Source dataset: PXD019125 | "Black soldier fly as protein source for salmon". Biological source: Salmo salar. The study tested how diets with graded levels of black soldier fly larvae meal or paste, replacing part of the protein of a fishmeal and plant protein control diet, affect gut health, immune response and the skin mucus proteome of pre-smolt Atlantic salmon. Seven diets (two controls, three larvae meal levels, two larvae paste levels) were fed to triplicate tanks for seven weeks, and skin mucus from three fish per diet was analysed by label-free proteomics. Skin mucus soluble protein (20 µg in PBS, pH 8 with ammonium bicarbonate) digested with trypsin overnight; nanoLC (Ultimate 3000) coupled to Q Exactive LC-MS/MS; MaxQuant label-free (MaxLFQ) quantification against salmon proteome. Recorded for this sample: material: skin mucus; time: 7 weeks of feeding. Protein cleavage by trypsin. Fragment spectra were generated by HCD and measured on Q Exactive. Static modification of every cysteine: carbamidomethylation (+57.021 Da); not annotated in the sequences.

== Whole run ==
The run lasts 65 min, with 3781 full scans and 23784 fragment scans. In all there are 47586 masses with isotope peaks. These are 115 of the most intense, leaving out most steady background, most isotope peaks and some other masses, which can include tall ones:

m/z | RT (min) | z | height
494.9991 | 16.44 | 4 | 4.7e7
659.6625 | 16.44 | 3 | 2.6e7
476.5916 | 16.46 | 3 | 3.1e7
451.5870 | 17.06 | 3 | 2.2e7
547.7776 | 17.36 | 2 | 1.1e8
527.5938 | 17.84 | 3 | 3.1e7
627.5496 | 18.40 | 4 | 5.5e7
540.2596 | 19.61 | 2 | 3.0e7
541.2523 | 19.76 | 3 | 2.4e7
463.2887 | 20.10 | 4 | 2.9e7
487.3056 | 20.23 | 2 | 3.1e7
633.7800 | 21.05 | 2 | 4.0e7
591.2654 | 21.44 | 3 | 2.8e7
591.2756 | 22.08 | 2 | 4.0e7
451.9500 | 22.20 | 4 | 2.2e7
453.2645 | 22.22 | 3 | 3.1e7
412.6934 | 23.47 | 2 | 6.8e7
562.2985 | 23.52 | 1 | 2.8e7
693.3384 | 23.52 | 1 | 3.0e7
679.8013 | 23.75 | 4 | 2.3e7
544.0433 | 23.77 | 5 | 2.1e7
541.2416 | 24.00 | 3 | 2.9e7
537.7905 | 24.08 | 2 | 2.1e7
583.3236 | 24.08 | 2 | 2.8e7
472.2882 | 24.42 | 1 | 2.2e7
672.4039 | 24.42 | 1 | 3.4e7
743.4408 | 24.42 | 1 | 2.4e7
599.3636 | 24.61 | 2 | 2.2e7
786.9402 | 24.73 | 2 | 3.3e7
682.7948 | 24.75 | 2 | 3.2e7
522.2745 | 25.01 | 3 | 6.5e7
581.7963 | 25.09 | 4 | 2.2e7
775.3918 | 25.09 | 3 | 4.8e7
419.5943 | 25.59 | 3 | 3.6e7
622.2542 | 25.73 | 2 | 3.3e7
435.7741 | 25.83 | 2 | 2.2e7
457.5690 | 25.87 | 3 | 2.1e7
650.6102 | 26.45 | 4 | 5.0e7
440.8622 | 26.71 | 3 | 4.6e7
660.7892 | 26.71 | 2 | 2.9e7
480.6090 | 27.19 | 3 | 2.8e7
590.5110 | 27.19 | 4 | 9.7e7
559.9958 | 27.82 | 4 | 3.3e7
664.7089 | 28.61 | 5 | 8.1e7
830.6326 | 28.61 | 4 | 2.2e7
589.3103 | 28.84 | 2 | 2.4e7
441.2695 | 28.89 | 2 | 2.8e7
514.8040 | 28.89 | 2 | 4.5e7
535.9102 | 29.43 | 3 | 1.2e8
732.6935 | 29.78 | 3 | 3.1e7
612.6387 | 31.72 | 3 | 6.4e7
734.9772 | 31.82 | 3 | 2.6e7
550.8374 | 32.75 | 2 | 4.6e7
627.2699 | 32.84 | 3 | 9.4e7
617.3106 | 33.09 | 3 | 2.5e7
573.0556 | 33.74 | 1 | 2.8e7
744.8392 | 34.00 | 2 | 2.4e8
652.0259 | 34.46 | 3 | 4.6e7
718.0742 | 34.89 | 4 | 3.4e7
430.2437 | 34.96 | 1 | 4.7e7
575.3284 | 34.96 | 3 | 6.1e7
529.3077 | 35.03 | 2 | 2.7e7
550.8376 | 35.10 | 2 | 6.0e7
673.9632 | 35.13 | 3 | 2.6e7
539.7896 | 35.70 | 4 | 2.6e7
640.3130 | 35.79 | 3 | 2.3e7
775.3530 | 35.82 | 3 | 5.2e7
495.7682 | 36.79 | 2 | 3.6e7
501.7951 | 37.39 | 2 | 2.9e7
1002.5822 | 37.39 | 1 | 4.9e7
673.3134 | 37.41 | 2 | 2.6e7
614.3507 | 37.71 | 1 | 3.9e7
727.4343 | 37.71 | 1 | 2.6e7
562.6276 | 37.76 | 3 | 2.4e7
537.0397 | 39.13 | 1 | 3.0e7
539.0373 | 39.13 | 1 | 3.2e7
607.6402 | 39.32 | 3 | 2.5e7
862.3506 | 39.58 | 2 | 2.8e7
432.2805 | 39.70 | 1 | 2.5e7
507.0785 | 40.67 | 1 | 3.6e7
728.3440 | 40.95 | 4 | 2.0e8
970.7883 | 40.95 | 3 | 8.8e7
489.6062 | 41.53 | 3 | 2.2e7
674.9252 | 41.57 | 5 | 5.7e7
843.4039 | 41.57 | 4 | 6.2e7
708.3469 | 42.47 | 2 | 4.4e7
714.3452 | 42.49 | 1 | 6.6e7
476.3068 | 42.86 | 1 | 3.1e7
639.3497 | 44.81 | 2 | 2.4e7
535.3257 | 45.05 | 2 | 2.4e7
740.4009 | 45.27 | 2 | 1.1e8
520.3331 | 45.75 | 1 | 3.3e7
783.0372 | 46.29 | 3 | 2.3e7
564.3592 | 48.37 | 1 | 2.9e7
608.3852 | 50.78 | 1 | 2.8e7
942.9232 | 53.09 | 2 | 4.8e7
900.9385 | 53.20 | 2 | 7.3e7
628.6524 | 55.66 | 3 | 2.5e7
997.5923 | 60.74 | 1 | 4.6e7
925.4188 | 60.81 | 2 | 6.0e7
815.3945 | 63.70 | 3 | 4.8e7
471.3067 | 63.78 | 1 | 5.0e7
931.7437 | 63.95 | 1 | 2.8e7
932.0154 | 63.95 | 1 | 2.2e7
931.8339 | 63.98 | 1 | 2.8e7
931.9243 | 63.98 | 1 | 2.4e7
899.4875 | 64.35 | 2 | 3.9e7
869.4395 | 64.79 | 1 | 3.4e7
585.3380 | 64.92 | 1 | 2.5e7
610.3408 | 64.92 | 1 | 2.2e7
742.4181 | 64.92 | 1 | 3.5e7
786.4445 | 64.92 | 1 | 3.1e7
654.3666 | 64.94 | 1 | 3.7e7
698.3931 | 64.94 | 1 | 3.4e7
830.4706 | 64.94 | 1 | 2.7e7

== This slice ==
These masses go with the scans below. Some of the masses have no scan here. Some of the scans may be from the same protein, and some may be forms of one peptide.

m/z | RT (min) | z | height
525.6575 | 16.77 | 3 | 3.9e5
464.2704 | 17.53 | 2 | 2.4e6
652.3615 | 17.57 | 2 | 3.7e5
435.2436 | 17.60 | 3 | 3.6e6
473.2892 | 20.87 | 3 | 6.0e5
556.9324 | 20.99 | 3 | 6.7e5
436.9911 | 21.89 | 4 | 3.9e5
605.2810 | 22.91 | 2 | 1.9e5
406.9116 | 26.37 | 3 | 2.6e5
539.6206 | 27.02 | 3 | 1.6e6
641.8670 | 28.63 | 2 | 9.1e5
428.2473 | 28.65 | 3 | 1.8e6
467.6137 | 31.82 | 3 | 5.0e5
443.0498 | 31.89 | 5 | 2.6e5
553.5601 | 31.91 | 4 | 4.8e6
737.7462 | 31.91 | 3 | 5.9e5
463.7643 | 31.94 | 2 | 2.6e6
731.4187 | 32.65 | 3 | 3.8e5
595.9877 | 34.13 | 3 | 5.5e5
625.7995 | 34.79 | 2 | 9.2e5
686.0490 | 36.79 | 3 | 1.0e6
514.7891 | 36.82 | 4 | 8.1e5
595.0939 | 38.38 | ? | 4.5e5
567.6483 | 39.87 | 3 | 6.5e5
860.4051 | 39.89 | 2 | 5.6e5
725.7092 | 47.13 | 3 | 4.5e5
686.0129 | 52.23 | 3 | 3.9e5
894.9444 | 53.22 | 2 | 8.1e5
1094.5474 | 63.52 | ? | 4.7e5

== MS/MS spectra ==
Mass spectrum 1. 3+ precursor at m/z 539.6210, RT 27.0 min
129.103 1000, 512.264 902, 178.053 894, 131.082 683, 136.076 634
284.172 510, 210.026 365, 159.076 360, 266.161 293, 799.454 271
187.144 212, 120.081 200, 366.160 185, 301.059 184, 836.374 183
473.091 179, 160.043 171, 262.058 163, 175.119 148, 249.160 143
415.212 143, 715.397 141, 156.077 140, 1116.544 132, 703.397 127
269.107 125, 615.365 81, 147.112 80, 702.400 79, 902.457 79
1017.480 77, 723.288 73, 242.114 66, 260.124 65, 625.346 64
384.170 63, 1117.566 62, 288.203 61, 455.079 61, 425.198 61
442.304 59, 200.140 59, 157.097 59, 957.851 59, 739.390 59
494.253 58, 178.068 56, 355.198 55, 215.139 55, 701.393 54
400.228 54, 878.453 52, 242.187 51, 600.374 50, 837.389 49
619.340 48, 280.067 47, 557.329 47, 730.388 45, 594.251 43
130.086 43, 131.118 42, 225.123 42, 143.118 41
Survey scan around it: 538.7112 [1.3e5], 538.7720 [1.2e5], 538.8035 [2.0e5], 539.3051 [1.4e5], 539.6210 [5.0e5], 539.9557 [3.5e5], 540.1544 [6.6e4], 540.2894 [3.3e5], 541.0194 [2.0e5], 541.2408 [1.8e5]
Assignments:
- y_1+, 147.11
- y_2+, 284.17
- y_3+, 415.21
- y_4+, 512.26
- y_5+, 625.35
- y_6+, 739.39
- y_7+, 902.46
- y_8+, 1017.48
- y_9+, 1116.54
- b_2+, 159.08
- b_3+, 260.12
- b_6+, 600.37
- b_7+, 715.40
- b_8+, 878.45
- y_1-H2O+, 129.10
- y_1-NH3+, 130.09
- y_2-H2O+, 266.16
- y_4-H2O+, 494.25
- b_3-H2O+, 242.11
- b_4-H2O+, 355.20
- a_2+, 131.08
- int(PMH), 366.16
- int(TLKV), 442.30
- Imm-Y, 136.08
Match: SATLKVDYNLPMHK - 99%
From: Ribosomal protein L4-b (rpl-4b, B5DGC4)

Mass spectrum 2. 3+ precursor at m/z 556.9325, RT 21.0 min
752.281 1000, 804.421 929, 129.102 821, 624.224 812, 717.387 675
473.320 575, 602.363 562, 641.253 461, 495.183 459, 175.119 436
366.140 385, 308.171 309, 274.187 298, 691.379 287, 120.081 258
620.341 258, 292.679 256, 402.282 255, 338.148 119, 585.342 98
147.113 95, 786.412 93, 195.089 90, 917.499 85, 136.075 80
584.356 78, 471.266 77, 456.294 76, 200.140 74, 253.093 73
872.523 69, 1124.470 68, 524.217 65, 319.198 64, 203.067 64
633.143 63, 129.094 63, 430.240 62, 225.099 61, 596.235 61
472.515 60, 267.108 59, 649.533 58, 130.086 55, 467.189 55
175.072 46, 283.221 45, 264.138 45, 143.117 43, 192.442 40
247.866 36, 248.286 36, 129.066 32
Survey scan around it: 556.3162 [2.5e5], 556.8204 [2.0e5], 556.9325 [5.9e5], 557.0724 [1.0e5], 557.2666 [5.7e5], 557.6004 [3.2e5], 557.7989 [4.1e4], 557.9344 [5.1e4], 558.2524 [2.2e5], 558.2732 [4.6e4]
Assignments:
- y_1+, 175.12
- y_2+, 274.19
- y_3+, 402.28
- y_4+, 473.32
- y_5+, 602.36
- y_6+, 717.39
- y_7+, 804.42
- y_8+, 917.50
- b_3+, 366.14
- b_4+, 495.18
- b_5+, 624.22
- b_6+, 752.28
- y_4-NH3+, 456.29
- y_5-H2O+, 584.36
- y_5-H2O++, 292.68
- y_7-H2O+, 786.41
- a_3+, 338.15
- a_4+, 467.19
- a_5+, 596.24
- int(SD-CO), 175.07
- int(AK), 200.14
- int(SD), 203.07
- int(DH-CO), 225.10
- int(DH), 253.09
- int(HE), 267.11
Match: [Acetyl]-ADHEEQLSDEAKVR - 99%
From: a variant or close relative of F-actin-capping protein subunit alpha (CAZA1, C0H8S8)

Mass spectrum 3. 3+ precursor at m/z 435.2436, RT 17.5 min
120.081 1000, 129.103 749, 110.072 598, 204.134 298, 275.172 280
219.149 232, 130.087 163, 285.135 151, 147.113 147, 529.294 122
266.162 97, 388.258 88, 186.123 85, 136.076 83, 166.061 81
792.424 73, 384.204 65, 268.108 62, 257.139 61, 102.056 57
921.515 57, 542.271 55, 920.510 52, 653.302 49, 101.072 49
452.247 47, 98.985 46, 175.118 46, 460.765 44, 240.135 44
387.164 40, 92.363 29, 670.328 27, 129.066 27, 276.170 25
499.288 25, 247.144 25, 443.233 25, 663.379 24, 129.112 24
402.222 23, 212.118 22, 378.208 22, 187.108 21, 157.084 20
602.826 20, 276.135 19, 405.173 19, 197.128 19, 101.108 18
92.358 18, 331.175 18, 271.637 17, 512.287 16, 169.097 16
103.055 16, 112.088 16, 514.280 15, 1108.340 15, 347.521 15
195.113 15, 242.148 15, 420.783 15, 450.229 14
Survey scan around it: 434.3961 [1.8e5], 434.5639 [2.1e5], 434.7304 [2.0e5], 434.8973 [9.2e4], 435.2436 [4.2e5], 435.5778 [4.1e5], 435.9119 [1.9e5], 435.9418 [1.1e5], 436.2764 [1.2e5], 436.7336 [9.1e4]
Assignments:
- y_1+, 147.11
- y_2+, 204.13
- y_3+, 275.17
- y_4+, 388.26
- y_6+, 663.38
- y_7+, 792.42
- y_8+, 920.51
- y_8++, 460.77
- y_9++, 529.29
- y_10++, 602.83
- y_10+++, 402.22
- b_2+, 247.14
- b_3+, 384.20
- y_1-H2O+, 129.10
- y_1-NH3+, 130.09
- y_2-H2O+, 186.12
- y_2-NH3+, 187.11
- y_5-NH3+, 499.29
- y_8-NH3++, 452.25
- b_7-NH3++, 450.23
- a_2+, 219.15
- int(AG), 129.07
- int(QI), 242.15
- int(FH-CO), 257.14
- int(HK), 266.16
- int(FQ), 276.14
- int(FH), 285.14
- int(FHKE), 542.27
- Imm-Q, 101.07
- Imm-K, 101.11
- Imm-E, 102.06
- Imm-H, 110.07
- Imm-F, 120.08
- y_8+ M+1, 921.52
Match: VFHKEFQIAGK - 99%
From: Gelsolin (LOC106584171, A0A1S3PAL0)

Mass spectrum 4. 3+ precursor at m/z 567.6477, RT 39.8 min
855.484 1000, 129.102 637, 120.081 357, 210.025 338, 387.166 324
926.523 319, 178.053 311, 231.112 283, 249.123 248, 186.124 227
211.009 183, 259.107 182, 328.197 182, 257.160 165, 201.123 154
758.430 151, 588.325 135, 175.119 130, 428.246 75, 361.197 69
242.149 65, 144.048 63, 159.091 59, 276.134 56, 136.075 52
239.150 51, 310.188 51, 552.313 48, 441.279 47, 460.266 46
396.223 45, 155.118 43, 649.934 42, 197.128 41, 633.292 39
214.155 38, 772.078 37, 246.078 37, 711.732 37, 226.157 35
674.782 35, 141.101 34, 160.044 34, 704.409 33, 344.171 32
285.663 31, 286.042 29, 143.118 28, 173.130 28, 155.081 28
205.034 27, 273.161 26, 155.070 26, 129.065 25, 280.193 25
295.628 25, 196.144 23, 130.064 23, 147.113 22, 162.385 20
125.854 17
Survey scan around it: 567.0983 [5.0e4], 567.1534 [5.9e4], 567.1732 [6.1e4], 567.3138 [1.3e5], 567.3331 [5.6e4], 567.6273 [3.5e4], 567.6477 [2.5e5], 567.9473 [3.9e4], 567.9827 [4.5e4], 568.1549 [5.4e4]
Assignments:
- y_1+, 175.12
- y_2+, 361.20
- y_3+, 460.27
- y_4+, 588.33
- y_6+, 758.43
- y_7+, 855.48
- y_7++, 428.25
- y_8+, 926.52
- y_2-NH3+, 344.17
- b_2-H2O+, 259.11
- b_3-H2O+, 387.17
- a_2+, 249.12
- int(AG), 129.07
- int(PG), 155.08
- int(GK), 186.12
- int(QI-CO), 214.16
- int(QI), 242.15
- int(AGK), 257.16
- int(FQ), 276.13
- int(AGKA), 328.20
- int(PGLQ), 396.22
- Imm-F, 120.08
- Imm-W, 159.09
Match: EFQIAGKAPGLQVWR isolated at M+1 - 99%
From: Gelsolin (LOC106584171, A0A1S3PAL0)

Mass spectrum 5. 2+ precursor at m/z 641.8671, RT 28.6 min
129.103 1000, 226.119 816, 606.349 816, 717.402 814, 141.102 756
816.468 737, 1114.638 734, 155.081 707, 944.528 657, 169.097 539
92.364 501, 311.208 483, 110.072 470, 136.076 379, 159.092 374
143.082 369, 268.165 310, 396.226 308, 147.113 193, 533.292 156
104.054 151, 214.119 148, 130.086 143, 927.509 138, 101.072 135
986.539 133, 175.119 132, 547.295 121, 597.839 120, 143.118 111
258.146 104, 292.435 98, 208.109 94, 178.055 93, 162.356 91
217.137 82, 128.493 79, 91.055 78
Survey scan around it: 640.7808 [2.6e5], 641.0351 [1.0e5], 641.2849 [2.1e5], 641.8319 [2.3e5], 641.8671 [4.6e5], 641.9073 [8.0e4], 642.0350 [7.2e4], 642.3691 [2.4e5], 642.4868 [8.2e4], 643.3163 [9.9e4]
Assignments:
- y_1+, 147.11
- y_5+, 717.40
- y_6+, 816.47
- y_7+, 944.53
- y_9+, 1114.64
- y_10++, 606.35
- b_2+, 169.10
- b_3+, 226.12
- y_1-H2O+, 129.10
- y_1-NH3+, 130.09
- y_2-H2O+, 258.15
- y_7-NH3+, 927.51
- y_10-NH3++, 597.84
- b_3-H2O+, 208.11
- a_2+, 141.10
- int(PG), 155.08
- int(PGL), 268.17
- int(PGLQ), 396.23
- Imm-Q, 101.07
- Imm-W, 159.09
Match: APGLQVWRVEK - 99%
From: Gelsolin (LOC106584171, A0A1S3PAL0)

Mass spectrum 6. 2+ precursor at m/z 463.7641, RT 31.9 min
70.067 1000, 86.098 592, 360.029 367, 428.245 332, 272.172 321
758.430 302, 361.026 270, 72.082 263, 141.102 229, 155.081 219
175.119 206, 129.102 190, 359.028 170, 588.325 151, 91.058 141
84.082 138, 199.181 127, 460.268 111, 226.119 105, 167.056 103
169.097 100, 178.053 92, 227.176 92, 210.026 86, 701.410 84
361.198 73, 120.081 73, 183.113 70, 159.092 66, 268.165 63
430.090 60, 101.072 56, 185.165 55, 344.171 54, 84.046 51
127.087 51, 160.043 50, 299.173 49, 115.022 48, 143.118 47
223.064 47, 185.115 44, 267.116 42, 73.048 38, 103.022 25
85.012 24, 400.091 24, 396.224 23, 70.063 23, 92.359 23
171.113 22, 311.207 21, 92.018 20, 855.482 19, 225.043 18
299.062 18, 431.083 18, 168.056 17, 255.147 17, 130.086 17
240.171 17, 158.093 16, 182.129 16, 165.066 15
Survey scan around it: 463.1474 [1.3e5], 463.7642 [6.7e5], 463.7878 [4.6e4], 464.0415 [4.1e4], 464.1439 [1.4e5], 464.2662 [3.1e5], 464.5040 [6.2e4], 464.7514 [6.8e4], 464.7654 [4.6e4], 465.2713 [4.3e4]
Relative to scan 5, the neutral mass is about 356.21 Da lighter. The peaks in common include that scan's b_2+ and b_3+. Shifted by that mass, divided by the ion's charge: scan 5's y_5+ to 361.20 (y_2+ here), y_6+ to 460.27 (y_3+ here), y_7+ to 588.33 (y_4+ here), y_9+ to 758.43 (y_6+ here), y_10++ to 428.25 (y_7++ here).
Assignments:
- y_1+, 175.12
- y_2+, 361.20
- y_3+, 460.27
- y_4+, 588.33
- y_5+, 701.41
- y_6+, 758.43
- y_7+, 855.48
- y_7++, 428.25
- b_2+, 169.10
- b_3+, 226.12
- y_1-NH3+, 158.09
- y_2-NH3+, 344.17
- a_2+, 141.10
- int(PG-CO), 127.09
- int(GL-CO), 143.12
- int(PG), 155.08
- int(GL), 171.11
- int(PGL), 268.17
- int(GLQ), 299.17
- int(PGLQ), 396.22
- Imm-P, 70.07
- Imm-V, 72.08
- Imm-Q-NH3, 84.05
- Imm-L/I, 86.10
- Imm-Q, 101.07
- Imm-W, 159.09
Match: APGLQVWR - 99%
From: Gelsolin (LOC106584171, A0A1S3PAL0)

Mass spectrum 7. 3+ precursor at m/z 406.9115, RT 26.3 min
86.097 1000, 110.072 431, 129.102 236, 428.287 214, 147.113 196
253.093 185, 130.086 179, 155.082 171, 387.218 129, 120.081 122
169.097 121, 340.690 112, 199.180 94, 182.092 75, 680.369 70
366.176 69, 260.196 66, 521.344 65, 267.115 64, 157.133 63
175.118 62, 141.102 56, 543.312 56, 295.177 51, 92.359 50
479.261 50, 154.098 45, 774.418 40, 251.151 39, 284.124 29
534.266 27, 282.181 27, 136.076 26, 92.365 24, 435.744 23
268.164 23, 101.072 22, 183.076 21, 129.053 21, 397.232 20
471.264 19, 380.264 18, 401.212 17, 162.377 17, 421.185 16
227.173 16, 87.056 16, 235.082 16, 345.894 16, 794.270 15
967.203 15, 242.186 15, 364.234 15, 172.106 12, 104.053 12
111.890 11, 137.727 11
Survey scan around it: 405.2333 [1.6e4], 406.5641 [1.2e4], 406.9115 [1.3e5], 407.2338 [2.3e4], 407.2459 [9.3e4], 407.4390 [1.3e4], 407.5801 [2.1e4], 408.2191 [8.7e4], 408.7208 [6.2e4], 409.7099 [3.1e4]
Assignments:
- y_1+, 147.11
- y_2+, 260.20
- y_4+, 428.29
- y_5+, 543.31
- y_6+, 680.37
- y_6++, 340.69
- y_7++, 397.23
- y_1-H2O+, 129.10
- y_1-NH3+, 130.09
- y_2-H2O+, 242.19
- b_2-H2O+, 182.09
- b_2-NH3+, 183.08
- b_3-H2O+, 295.18
- b_5-H2O+, 521.34
- b_7-NH3+, 774.42
- b_7-H2O++, 387.22
- b_8-H2O++, 435.74
- b_9-H2O++, 471.26
- a_1+, 101.07
- a_2+, 172.11
- int(PA-CO), 141.10
- int(PA), 169.10
- int(IL-CO), 199.18
- int(IL), 227.17
- int(LH), 251.15
- int(HD), 253.09
- int(PAI), 282.18
- int(DPA), 284.12
- int(LLH), 364.23
- int(LHD), 366.18
- int(HDPA), 421.19
- int(LLHD), 479.26
- Imm-L/I, 86.10
- Imm-H, 110.07
Match: QAILLHDPAIK - 99%
From: Ribosomal protein L4-b (rpl-4b, B5DGC4)

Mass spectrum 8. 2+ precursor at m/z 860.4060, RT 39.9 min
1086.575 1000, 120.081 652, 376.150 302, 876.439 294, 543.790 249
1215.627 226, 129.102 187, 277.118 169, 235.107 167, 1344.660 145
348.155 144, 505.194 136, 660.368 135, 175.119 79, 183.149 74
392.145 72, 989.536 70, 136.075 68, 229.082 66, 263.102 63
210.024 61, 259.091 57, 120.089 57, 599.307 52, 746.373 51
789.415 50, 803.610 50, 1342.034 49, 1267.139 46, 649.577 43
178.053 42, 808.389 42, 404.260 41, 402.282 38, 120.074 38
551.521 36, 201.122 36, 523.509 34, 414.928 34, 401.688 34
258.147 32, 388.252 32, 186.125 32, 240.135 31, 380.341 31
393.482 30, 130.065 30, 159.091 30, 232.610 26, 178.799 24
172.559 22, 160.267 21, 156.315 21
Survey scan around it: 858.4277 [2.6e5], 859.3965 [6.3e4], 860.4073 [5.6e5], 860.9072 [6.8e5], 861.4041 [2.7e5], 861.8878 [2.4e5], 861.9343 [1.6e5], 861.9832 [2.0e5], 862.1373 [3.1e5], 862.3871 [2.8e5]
Assignments:
- y_1+, 175.12
- y_3+, 402.28
- y_5+, 660.37
- y_6+, 789.42
- y_7+, 876.44
- y_8+, 989.54
- y_9+, 1086.58
- y_9++, 543.79
- y_10+, 1215.63
- y_11+, 1344.66
- y_12++, 746.37
- b_2+, 229.08
- b_3+, 376.15
- b_4+, 505.19
- y_10-H2O++, 599.31
- a_3+, 348.16
- int(LS), 201.12
- int(DF-CO), 235.11
- int(EK-H2O), 240.14
- int(EK), 258.15
- int(EE), 259.09
- int(DF), 263.10
- int(FE), 277.12
- int(DFE), 392.15
- Imm-F, 120.08
Match: [Acetyl]-ADFEEPLSEEEKVR - 99%
From: a variant or close relative of F-actin-capping protein subunit alpha (CAZA1, C0H8S8)

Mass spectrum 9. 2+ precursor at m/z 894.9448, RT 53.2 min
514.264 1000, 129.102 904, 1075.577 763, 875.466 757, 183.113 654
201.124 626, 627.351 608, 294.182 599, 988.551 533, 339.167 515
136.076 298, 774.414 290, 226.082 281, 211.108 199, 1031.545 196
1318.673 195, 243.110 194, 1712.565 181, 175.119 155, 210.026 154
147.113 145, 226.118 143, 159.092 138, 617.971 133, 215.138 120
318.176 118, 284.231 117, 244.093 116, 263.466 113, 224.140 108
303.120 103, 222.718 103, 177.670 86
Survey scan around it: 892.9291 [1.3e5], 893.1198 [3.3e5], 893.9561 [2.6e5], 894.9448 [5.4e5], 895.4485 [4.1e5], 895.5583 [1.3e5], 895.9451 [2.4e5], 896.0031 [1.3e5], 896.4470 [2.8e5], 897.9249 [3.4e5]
Assignments:
- y_1+, 147.11
- y_2+, 294.18
- y_4+, 514.26
- y_5+, 627.35
- y_6+, 774.41
- y_7+, 875.47
- y_8+, 988.55
- y_9+, 1075.58
- y_11+, 1318.67
- y_1-H2O+, 129.10
- b_2-H2O+, 211.11
- b_3-H2O+, 339.17
- a_2+, 201.12
- int(LT), 215.14
- int(NE-H2O), 226.08
- int(QN), 243.11
- int(NE), 244.09
- Imm-Y, 136.08
Match: EVQNNESLTFLGYFK - 50%; alternatively EVQNNESITFLGYFK - 50%
These differ only by I and L, which have the same mass.
From: Gelsolin (LOC106584171, A0A1S3PAL0)

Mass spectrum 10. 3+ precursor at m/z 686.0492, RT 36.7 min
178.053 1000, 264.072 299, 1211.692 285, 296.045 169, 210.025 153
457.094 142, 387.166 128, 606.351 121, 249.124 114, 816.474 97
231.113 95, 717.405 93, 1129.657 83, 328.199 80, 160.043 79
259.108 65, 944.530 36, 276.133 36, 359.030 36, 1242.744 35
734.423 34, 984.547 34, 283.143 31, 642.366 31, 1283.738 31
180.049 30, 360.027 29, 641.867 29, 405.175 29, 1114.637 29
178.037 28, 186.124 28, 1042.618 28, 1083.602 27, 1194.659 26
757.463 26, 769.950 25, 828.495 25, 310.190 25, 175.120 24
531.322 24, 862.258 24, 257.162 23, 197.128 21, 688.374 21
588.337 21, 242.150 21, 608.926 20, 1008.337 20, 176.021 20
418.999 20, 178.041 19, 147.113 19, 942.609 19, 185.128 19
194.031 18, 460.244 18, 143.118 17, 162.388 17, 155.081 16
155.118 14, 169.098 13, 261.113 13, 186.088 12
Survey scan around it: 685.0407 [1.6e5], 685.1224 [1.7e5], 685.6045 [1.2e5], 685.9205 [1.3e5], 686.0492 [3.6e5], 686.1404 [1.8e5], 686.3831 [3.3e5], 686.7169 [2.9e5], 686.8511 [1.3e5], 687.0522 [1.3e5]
Compared with scan 5, this peptide measures about 773.41 Da heavier. Recurring here: scan 5's y_1+, y_5+, y_6+, y_7+, y_9+ and y_10++.
Assignments:
- y_1+, 147.11
- y_4+, 531.32
- y_5+, 717.41
- y_6+, 816.47
- y_7+, 944.53
- y_9+, 1114.64
- y_10+, 1211.69
- y_10++, 606.35
- y_11++, 641.87
- y_13++, 734.42
- y_14++, 769.95
- b_3+, 405.18
- y_4-H2O++, 257.16
- y_10-NH3+, 1194.66
- b_2-H2O+, 259.11
- b_3-H2O+, 387.17
- a_2+, 249.12
- int(IAG), 242.15
- int(AGKA), 328.20
- y_11++ M+1, 642.37
Match: EFQIAGKAPGLQVWRVEK - 99%
From: Gelsolin (LOC106584171, A0A1S3PAL0)

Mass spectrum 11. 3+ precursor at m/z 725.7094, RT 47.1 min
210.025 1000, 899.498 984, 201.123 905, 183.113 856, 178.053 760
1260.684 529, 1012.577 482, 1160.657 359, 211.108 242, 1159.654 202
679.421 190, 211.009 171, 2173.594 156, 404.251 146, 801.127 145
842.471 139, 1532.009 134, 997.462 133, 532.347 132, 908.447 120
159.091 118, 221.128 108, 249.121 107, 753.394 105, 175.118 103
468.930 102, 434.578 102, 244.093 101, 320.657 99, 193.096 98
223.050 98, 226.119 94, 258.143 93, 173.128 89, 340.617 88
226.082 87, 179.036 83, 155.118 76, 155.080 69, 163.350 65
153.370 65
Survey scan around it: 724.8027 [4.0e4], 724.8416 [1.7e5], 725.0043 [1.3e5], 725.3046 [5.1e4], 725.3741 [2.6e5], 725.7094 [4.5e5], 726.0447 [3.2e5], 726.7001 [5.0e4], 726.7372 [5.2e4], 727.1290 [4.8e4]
Assignments:
- y_4+, 404.25
- y_5+, 532.35
- y_6+, 679.42
- y_7+, 842.47
- y_8+, 899.50
- y_9+, 1012.58
- y_10+, 1159.65
- y_11+, 1260.68
- b_2-H2O+, 211.11
- b_9-H2O+, 997.46
- a_2+, 201.12
- int(NE-H2O), 226.08
- int(NE), 244.09
- int(SGI), 258.14
- y_10+ M+1, 1160.66
Match: EVQNNESLTFLGYFKSGIK isolated at M+1 - 45%; alternatively EVQNNESITFLGYFKSGIK isolated at M+1 - 45%
These differ only by I and L, which have the same mass.
From: Gelsolin (LOC106584171, A0A1S3PAL0)

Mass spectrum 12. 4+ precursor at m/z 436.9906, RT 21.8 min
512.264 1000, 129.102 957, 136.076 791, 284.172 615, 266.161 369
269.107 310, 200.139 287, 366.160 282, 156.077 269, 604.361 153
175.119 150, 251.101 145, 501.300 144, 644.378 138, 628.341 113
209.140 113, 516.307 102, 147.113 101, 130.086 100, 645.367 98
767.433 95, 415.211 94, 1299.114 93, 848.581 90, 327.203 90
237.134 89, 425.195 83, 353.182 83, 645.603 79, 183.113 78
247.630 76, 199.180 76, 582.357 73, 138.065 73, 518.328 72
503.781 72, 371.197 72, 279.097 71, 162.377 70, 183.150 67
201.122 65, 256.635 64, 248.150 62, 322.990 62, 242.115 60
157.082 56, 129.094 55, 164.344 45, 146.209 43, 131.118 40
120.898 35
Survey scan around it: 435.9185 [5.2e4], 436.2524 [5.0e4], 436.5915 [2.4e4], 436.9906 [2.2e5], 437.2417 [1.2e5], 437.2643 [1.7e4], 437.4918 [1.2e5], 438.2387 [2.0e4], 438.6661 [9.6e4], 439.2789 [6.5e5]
Relative to scan 1, this peptide measures about 128.09 Da heavier. Recurring here: that scan's y_1+, y_2+, y_3+ and y_4+.
Assignments:
- y_1+, 147.11
- y_2+, 284.17
- y_3+, 415.21
- y_4+, 512.26
- y_4++, 256.64
- b_5+, 501.30
- b_9++, 503.78
- y_1-H2O+, 129.10
- y_1-NH3+, 130.09
- y_2-H2O+, 266.16
- int(PMH), 366.16
- Imm-Y, 136.08
Match: KSATLKVDYNLPMHK - 90%
From: Ribosomal protein L4-b (rpl-4b, B5DGC4)

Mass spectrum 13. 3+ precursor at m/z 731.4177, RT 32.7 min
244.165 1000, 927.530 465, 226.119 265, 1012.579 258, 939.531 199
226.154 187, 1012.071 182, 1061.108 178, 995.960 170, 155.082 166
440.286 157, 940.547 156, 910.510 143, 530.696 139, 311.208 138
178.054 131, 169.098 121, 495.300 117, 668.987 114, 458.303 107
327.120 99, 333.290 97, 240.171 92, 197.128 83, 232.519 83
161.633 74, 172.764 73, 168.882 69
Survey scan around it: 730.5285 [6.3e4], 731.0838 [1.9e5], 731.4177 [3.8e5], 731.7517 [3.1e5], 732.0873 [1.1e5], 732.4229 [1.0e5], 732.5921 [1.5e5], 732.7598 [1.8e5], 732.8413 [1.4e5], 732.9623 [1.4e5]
Assignments:
- y_2+, 244.17
- y_4+, 440.29
- y_8+, 927.53
- y_17++, 1012.07
- b_2+, 169.10
- b_3+, 226.12
- y_2-H2O+, 226.15
- y_8-NH3+, 910.51
- int(PG), 155.08
- int(PV), 197.13
- y_17++ M+1, 1012.58
Match: APGLQVWRVEKMDLKPVPK isolated at M+1 - 85%
From: Gelsolin (LOC106584171, A0A1S3PAL0)

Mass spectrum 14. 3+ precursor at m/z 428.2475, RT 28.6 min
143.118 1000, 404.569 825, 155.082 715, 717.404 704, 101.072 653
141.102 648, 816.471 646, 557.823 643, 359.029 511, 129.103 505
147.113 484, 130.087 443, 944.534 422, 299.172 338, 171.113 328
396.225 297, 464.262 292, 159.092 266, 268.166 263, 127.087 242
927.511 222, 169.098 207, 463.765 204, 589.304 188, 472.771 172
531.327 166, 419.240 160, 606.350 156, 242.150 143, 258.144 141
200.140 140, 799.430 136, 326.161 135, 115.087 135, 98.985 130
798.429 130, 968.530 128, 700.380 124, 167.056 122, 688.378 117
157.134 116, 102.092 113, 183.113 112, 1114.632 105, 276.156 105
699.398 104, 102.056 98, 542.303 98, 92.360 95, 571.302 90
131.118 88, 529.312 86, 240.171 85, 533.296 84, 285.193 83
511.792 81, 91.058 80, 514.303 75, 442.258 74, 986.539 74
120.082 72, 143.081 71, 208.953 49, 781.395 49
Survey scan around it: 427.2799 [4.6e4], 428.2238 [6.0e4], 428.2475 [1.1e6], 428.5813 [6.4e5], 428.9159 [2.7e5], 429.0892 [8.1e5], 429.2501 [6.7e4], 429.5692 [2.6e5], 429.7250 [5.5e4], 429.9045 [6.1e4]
The same neutral mass as scan 5, at another charge and at about the same time. Recurring here: that scan's b_2+, y_1+, y_5+, y_6+, y_7+, y_9+ and y_10++.
Assignments:
- y_1+, 147.11
- y_2+, 276.16
- y_4+, 531.33
- y_5+, 717.40
- y_6+, 816.47
- y_7+, 944.53
- y_7++, 472.77
- y_8++, 529.31
- y_9+, 1114.63
- y_9++, 557.82
- y_10++, 606.35
- y_10+++, 404.57
- b_2+, 169.10
- y_1-H2O+, 129.10
- y_1-NH3+, 130.09
- y_2-H2O+, 258.14
- y_4-NH3+, 514.30
- y_5-H2O+, 699.40
- y_5-NH3+, 700.38
- y_7-NH3+, 927.51
- y_7-H2O++, 463.77
- a_2+, 141.10
- int(PG-CO), 127.09
- int(GL-CO), 143.12
- int(PG), 155.08
- int(GL), 171.11
- int(LQ), 242.15
- int(PGL), 268.17
- int(GLQ), 299.17
- int(PGLQ), 396.23
- int(VWR), 442.26
- int(WRVE), 571.30
- Imm-Q, 101.07
- Imm-E, 102.06
- Imm-W, 159.09
Match: APGLQVWRVEK - 99%
From: Gelsolin (LOC106584171, A0A1S3PAL0)

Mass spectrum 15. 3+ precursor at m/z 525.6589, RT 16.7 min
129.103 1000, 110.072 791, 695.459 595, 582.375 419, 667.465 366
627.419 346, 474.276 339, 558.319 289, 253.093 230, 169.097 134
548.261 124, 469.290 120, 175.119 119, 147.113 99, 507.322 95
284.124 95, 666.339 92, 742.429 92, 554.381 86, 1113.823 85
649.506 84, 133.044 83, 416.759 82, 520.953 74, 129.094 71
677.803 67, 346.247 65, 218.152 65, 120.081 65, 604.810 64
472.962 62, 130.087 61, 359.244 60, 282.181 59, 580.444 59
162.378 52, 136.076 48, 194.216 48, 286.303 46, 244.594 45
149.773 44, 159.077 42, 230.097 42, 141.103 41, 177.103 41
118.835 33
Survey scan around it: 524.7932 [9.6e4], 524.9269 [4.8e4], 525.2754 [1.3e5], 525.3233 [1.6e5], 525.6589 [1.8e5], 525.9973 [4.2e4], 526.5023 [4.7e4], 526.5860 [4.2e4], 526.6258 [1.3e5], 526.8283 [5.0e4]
Assignments:
- y_1+, 147.11
- y_2+, 218.15
- y_3+, 346.25
- y_6+, 627.42
- b_4+, 469.29
- b_5+, 582.38
- b_6+, 695.46
- b_7++, 416.76
- b_8++, 474.28
- b_10++, 558.32
- y_1-H2O+, 129.10
- y_1-NH3+, 130.09
- a_5+, 554.38
- a_6+, 667.47
- int(PA-CO), 141.10
- int(PA), 169.10
- int(HD), 253.09
- int(PAI), 282.18
- int(DPA), 284.12
- Imm-H, 110.07
Match: RQAILLHDPAIKAK isolated at M+1 - 99%
From: Ribosomal protein L4-b (rpl-4b, B5DGC4)

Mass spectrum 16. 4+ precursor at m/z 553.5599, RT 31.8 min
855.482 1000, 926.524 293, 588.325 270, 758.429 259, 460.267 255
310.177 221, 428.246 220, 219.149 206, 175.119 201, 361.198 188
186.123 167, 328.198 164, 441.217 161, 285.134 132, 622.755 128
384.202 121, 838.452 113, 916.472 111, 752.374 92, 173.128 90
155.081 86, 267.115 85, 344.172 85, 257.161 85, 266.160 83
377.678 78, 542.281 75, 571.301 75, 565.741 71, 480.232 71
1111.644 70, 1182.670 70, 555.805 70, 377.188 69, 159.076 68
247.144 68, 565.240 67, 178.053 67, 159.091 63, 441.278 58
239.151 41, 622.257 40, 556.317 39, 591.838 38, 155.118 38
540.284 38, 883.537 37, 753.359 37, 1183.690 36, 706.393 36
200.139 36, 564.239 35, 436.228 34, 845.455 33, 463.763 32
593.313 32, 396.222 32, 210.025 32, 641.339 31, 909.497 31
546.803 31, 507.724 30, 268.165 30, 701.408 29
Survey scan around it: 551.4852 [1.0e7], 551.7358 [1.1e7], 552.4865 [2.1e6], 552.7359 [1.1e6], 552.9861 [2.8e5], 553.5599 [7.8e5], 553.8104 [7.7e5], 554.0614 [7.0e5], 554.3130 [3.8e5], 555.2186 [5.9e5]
Against scan 3, this peptide measures about 907.50 Da heavier. Recurring here: that scan's b_2+ and b_3+. Moved by the same mass: scan 3's y_2+ to 1111.64 (y_10+ here), y_3+ to 1182.67 (y_11+ here).
Assignments:
- y_1+, 175.12
- y_2+, 361.20
- y_3+, 460.27
- y_4+, 588.33
- y_5+, 701.41
- y_6+, 758.43
- y_7+, 855.48
- y_7++, 428.25
- y_8+, 926.52
- y_8++, 463.76
- y_10+, 1111.64
- y_10++, 556.32
- y_11+, 1182.67
- y_11++, 591.84
- b_2+, 247.14
- b_3+, 384.20
- b_5+, 641.34
- b_7+, 916.47
- y_2-NH3+, 344.17
- y_4-NH3+, 571.30
- y_7-NH3+, 838.45
- y_8-NH3+, 909.50
- b_9-NH3++, 542.28
- a_2+, 219.15
- int(PG), 155.08
- int(GK), 186.12
- int(KA), 200.14
- int(AGK), 257.16
- int(HK), 266.16
- int(PGL), 268.17
- int(FH), 285.13
- int(AGKA), 328.20
- int(PGLQ), 396.22
- Imm-W, 159.09
Match: VFHKEFQIAGKAPGLQVWR - 99%
From: Gelsolin (LOC106584171, A0A1S3PAL0)

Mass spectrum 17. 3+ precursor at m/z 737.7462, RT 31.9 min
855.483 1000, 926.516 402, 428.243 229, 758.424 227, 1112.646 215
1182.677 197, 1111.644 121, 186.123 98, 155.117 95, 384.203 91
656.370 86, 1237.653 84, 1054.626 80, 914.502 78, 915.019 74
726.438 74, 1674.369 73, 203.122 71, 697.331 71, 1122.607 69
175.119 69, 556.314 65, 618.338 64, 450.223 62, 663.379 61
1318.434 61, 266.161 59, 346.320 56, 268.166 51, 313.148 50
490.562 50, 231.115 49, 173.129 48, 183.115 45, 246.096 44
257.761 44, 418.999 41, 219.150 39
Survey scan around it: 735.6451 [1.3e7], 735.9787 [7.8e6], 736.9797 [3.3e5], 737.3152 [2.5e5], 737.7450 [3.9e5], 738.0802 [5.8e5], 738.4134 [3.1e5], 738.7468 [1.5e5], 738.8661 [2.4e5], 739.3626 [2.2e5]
The same neutral mass as scan 16, in a different charge state and at about the same time. The peaks in common include scan 16's y_1+, y_6+, y_7+, y_7++, y_8+, y_10+, y_10++ and y_11+.
Assignments:
- y_1+, 175.12
- y_6+, 758.42
- y_7+, 855.48
- y_7++, 428.24
- y_8+, 926.52
- y_9+, 1054.63
- y_10+, 1111.64
- y_10++, 556.31
- y_11+, 1182.68
- y_16++, 914.50
- b_3+, 384.20
- b_7-NH3++, 450.22
- a_2+, 219.15
- int(GK), 186.12
- int(HK), 266.16
- int(PGL), 268.17
Match: VFHKEFQIAGKAPGLQVWR - 90%
From: Gelsolin (LOC106584171, A0A1S3PAL0)

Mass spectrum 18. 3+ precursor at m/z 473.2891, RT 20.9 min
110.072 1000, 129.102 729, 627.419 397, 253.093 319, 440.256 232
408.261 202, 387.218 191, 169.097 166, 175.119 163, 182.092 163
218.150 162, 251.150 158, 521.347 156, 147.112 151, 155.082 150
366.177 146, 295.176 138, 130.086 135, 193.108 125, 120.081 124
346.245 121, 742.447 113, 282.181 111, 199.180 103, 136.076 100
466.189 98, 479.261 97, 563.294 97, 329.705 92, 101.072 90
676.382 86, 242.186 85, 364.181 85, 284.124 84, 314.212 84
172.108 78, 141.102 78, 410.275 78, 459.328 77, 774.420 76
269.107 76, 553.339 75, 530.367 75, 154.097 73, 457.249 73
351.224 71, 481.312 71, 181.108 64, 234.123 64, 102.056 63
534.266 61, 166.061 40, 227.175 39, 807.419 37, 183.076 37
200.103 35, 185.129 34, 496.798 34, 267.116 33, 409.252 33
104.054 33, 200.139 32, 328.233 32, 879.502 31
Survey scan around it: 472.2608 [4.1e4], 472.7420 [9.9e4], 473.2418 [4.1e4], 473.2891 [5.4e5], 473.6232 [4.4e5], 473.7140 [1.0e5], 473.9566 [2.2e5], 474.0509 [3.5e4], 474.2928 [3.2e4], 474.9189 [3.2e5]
Relative to scan 7, this peptide measures about 199.13 Da heavier. The peaks in common include scan 7's y_1+. Shifted by that mass, divided by the ion's charge: scan 7's y_2+ to 459.33 (y_4+ here), y_4+ to 627.42 (y_6+ here), y_5+ to 742.45 (y_7+ here), y_6+ to 879.50 (y_8+ here), y_6++ to 440.26 (y_8++ here).
Assignments:
- y_1+, 147.11
- y_2+, 218.15
- y_3+, 346.25
- y_4+, 459.33
- y_5+, 530.37
- y_6+, 627.42
- y_6++, 314.21
- y_7+, 742.45
- y_8+, 879.50
- y_8++, 440.26
- y_9++, 496.80
- y_10++, 553.34
- b_2+, 200.10
- y_1-H2O+, 129.10
- y_1-NH3+, 130.09
- y_2-H2O+, 200.14
- y_3-H2O+, 328.23
- b_2-H2O+, 182.09
- b_2-NH3+, 183.08
- b_3-H2O+, 295.18
- b_4-H2O+, 408.26
- b_5-H2O+, 521.35
- b_6-H2O++, 329.71
- b_7-NH3+, 774.42
- b_7-H2O++, 387.22
- a_1+, 101.07
- a_2+, 172.11
- int(PA-CO), 141.10
- int(PA), 169.10
- int(AI), 185.13
- int(IL-CO), 199.18
- int(IL), 227.18
- int(IK), 242.19
- int(LH), 251.15
- int(HD), 253.09
- int(PAI), 282.18
- int(DPA), 284.12
- int(LHD), 366.18
- int(PAIK), 410.28
- int(LLHD), 479.26
- int(PAIKA), 481.31
- Imm-H, 110.07
Match: QAILLHDPAIKAK - 99%
From: Ribosomal protein L4-b (rpl-4b, B5DGC4)

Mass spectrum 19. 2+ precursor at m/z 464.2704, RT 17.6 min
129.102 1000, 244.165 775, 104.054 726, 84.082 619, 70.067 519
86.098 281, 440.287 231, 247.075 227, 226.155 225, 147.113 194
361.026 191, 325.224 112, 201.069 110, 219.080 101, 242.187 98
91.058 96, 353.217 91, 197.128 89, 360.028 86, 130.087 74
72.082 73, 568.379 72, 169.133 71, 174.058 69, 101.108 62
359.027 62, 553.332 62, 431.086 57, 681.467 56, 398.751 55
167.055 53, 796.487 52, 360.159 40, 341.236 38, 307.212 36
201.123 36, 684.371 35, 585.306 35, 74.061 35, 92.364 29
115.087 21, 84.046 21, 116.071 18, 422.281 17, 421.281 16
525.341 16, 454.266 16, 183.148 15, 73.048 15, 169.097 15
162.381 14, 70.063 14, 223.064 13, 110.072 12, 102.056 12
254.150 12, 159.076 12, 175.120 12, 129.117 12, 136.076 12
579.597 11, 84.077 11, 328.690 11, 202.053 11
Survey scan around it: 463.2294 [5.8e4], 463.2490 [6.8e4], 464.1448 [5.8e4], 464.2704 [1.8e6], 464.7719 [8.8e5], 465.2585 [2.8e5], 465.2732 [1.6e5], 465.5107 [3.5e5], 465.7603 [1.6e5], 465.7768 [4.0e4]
Assignments:
- y_1+, 147.11
- y_2+, 244.17
- y_4+, 440.29
- y_5+, 568.38
- y_6+, 681.47
- y_6++, 341.24
- y_7+, 796.49
- y_7++, 398.75
- b_2+, 247.08
- b_3+, 360.16
- b_5+, 585.31
- b_6+, 684.37
- y_1-H2O+, 129.10
- y_1-NH3+, 130.09
- y_2-H2O+, 226.16
- y_3-H2O+, 325.22
- a_2+, 219.08
- int(PV-CO), 169.13
- int(PV), 197.13
- int(LK), 242.19
- int(DLKP), 454.27
- Imm-P, 70.07
- Imm-V, 72.08
- Imm-K-NH3, 84.08
- Imm-L/I, 86.10
- Imm-K, 101.11
- Imm-M, 104.05
Match: MDLKPVPK - 99%
From: Gelsolin (LOC106584171, A0A1S3PAL0)

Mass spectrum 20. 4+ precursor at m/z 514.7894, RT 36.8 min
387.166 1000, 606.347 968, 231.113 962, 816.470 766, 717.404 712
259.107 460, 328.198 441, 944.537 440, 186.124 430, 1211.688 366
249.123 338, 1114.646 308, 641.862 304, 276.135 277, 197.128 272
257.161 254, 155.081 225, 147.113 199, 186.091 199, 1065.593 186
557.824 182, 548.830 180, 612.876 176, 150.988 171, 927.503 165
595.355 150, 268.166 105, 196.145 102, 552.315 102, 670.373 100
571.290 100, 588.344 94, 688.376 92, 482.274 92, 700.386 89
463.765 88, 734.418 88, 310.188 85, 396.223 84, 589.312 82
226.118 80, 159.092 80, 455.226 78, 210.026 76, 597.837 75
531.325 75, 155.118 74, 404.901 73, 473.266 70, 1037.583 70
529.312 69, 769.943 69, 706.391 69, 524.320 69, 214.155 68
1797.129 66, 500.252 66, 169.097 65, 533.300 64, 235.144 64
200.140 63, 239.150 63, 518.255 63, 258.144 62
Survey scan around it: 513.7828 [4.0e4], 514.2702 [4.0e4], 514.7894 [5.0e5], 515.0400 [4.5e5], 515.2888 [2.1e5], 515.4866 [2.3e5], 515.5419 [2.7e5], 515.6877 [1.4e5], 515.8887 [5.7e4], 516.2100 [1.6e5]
The same neutral mass as scan 10, in a different charge state and at about the same time. The peaks in common include scan 10's y_6+, y_7+, y_9+, y_10+, y_10++, y_11++, y_13++ and y_14++.
Assignments:
- y_1+, 147.11
- y_4+, 531.33
- y_5+, 717.40
- y_6+, 816.47
- y_7+, 944.54
- y_8++, 529.31
- y_9+, 1114.65
- y_9++, 557.82
- y_10+, 1211.69
- y_10++, 606.35
- y_11++, 641.86
- y_13++, 734.42
- y_14++, 769.94
- b_4+, 518.26
- b_13++, 670.37
- y_2-H2O+, 258.14
- y_4-H2O++, 257.16
- y_5-NH3+, 700.39
- y_7-NH3+, 927.50
- y_7-H2O++, 463.77
- y_10-NH3++, 597.84
- b_2-H2O+, 259.11
- b_3-H2O+, 387.17
- b_4-H2O+, 500.25
- b_5-H2O+, 571.29
- a_2+, 249.12
- int(PG), 155.08
- int(AP), 169.10
- int(GK), 186.12
- int(KA), 200.14
- int(APG), 226.12
- int(PGL), 268.17
- int(FQ), 276.14
- int(AGKA), 328.20
- int(PGLQ), 396.22
- Imm-W, 159.09
Match: EFQIAGKAPGLQVWRVEK - 99%
From: Gelsolin (LOC106584171, A0A1S3PAL0)

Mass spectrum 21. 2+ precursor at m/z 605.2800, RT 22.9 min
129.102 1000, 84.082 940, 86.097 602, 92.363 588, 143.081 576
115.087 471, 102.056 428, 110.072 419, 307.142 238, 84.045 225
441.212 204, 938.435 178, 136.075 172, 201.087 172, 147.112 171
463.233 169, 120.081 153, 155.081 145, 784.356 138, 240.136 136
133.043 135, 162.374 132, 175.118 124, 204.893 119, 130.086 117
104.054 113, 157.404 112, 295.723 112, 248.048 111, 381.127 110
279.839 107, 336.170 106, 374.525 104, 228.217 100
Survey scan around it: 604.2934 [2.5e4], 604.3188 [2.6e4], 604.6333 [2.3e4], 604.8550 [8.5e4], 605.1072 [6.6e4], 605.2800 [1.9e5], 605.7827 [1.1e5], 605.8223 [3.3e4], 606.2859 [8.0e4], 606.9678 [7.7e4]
Assignments:
- y_1+, 147.11
- y_2+, 307.14
- y_4+, 463.23
- y_8++, 441.21
- y_9+, 938.44
- b_2+, 143.08
- y_1-H2O+, 129.10
- y_1-NH3+, 130.09
- a_2+, 115.09
- Imm-E-H2O, 84.05
- Imm-K-NH3, 84.08
- Imm-E, 102.06
- Imm-F, 120.08
- Imm-C(cam), 133.04
Match: AAEGPSFSGVCK - 95%
From: Calcium-regulated heat stable protein 1 (LOC106592621, A0ABM3EX43)

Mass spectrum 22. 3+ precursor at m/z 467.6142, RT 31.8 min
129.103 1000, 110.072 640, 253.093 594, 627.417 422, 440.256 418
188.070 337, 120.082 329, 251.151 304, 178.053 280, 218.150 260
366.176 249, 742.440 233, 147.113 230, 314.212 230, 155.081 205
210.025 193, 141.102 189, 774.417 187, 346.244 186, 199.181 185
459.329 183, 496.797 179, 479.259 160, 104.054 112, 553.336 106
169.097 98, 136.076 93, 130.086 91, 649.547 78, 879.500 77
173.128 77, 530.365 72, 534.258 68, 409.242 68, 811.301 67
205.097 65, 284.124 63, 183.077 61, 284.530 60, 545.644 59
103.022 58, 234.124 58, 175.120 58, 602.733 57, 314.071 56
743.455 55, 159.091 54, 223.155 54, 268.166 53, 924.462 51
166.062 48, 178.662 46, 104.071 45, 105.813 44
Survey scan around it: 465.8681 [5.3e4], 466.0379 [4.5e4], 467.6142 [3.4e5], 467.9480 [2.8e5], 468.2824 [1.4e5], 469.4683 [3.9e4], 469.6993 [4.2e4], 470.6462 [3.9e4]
Relative to scan 18, the neutral mass is about 17.02 Da lighter. Recurring here: scan 18's y_5+, y_6+, y_6++, y_7+, y_8+, y_8++, y_9++ and y_10++. Shifted by that mass: that scan's b_2+ to 183.08.
Assignments:
- y_1+, 147.11
- y_2+, 218.15
- y_3+, 346.24
- y_4+, 459.33
- y_5+, 530.37
- y_6+, 627.42
- y_6++, 314.21
- y_7+, 742.44
- y_8+, 879.50
- y_8++, 440.26
- y_9++, 496.80
- y_10++, 553.34
- b_2+, 183.08
- b_4+, 409.24
- b_7+, 774.42
- y_1-H2O+, 129.10
- y_1-NH3+, 130.09
- a_2+, 155.08
- a_3+, 268.17
- int(PA-CO), 141.10
- int(PA), 169.10
- int(LH-CO), 223.16
- int(LH), 251.15
- int(HD), 253.09
- int(DPA), 284.12
- int(LHD), 366.18
- int(LLHD), 479.26
- Imm-H, 110.07
Match: [Gln->pyro-Glu]-QAILLHDPAIKAK - 99%
From: Ribosomal protein L4-b (rpl-4b, B5DGC4)

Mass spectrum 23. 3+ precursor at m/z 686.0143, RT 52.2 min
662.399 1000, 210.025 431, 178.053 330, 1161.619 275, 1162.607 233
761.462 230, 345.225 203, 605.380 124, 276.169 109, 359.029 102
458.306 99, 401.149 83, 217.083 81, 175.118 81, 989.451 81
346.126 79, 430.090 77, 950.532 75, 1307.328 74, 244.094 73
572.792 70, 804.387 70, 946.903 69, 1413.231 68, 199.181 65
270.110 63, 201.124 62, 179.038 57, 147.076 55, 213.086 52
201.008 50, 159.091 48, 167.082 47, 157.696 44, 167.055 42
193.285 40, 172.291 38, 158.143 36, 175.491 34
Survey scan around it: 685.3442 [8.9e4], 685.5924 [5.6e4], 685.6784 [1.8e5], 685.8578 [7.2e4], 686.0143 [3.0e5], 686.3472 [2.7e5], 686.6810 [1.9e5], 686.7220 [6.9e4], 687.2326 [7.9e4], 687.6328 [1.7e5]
Assignments:
- y_1+, 175.12
- y_3+, 345.23
- y_4+, 458.31
- y_5+, 605.38
- y_6+, 662.40
- y_7+, 761.46
- y_11+, 1161.62
- y_11-NH3++, 572.79
- b_3-H2O+, 244.09
- a_2+, 147.08
- int(PD), 213.09
- int(SE), 217.08
- int(PDG), 270.11
- int(FK), 276.17
- int(SEE), 346.13
- int(PDGM), 401.15
Match: SSSEEFKVPDGMVGFIIGR isolated at M+1 - 90%
From: Far upstream element-binding protein 1 isoform X1 (fubp1, A0A1S3M0V1)

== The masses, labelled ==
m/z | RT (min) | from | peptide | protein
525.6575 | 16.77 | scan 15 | RQAILLHDPAIKAK isolated at M+1 | rpl-4b
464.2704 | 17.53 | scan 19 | MDLKPVPK | Gelsolin (A0A1S3PAL0)
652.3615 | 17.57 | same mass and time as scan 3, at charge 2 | VFHKEFQIAGK | Gelsolin (A0A1S3PAL0)
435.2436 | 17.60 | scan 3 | VFHKEFQIAGK | Gelsolin (A0A1S3PAL0)
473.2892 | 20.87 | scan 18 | QAILLHDPAIKAK | rpl-4b
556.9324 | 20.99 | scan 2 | [Acetyl]-ADHEEQLSDEAKVR | a variant or close relative of CAZA1
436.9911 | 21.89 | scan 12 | KSATLKVDYNLPMHK | rpl-4b
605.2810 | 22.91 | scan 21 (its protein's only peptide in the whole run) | AAEGPSFSGVCK | Calcium-regulated heat stable protein 1 (A0ABM3EX43) (rests on one peptide)
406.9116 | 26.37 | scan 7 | QAILLHDPAIK | rpl-4b
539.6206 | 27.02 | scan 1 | SATLKVDYNLPMHK | rpl-4b
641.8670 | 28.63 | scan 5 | APGLQVWRVEK | Gelsolin (A0A1S3PAL0)
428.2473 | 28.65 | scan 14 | APGLQVWRVEK | Gelsolin (A0A1S3PAL0)
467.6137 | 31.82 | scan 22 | [Gln->pyro-Glu]-QAILLHDPAIKAK | rpl-4b
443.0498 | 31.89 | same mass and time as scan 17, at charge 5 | VFHKEFQIAGKAPGLQVWR | Gelsolin (A0A1S3PAL0)
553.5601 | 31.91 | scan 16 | VFHKEFQIAGKAPGLQVWR | Gelsolin (A0A1S3PAL0)
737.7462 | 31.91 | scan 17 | VFHKEFQIAGKAPGLQVWR | Gelsolin (A0A1S3PAL0)
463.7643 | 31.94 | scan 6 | APGLQVWR | Gelsolin (A0A1S3PAL0)
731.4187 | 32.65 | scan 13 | APGLQVWRVEKMDLKPVPK isolated at M+1 | Gelsolin (A0A1S3PAL0)
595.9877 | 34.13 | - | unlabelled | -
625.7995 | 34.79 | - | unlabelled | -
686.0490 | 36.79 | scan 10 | EFQIAGKAPGLQVWRVEK | Gelsolin (A0A1S3PAL0)
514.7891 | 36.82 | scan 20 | EFQIAGKAPGLQVWRVEK | Gelsolin (A0A1S3PAL0)
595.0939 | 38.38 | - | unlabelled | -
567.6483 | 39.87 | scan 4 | EFQIAGKAPGLQVWR isolated at M+1 | Gelsolin (A0A1S3PAL0)
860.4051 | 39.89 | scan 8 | [Acetyl]-ADFEEPLSEEEKVR | a variant or close relative of CAZA1
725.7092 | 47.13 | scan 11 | EVQNNESLTFLGYFKSGIK isolated at M+1 (I or L uncertain) | Gelsolin (A0A1S3PAL0)
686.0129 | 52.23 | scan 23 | SSSEEFKVPDGMVGFIIGR isolated at M+1 | fubp1
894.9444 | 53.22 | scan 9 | EVQNNESLTFLGYFK (I or L uncertain) | Gelsolin (A0A1S3PAL0)
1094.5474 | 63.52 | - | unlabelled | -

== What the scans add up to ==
- Scans 1, 7, 12, 15, 18 and 22: 5 peptides of Ribosomal protein L4-b (rpl-4b, B5DGC4). These scans cover residues 269-283 and 337-350 of its 388 residues.
- Scans 2 and 8: 2 peptides of F-actin-capping protein subunit alpha (CAZA1, C0H8S8) or of its close relatives.
- Scans 3, 4, 5, 6, 9, 10, 11, 13, 14, 16, 17, 19 and 20: 10 peptides of Gelsolin (LOC106584171, A0A1S3PAL0). These scans cover residues 2-31 and 92-110 of its 720 residues.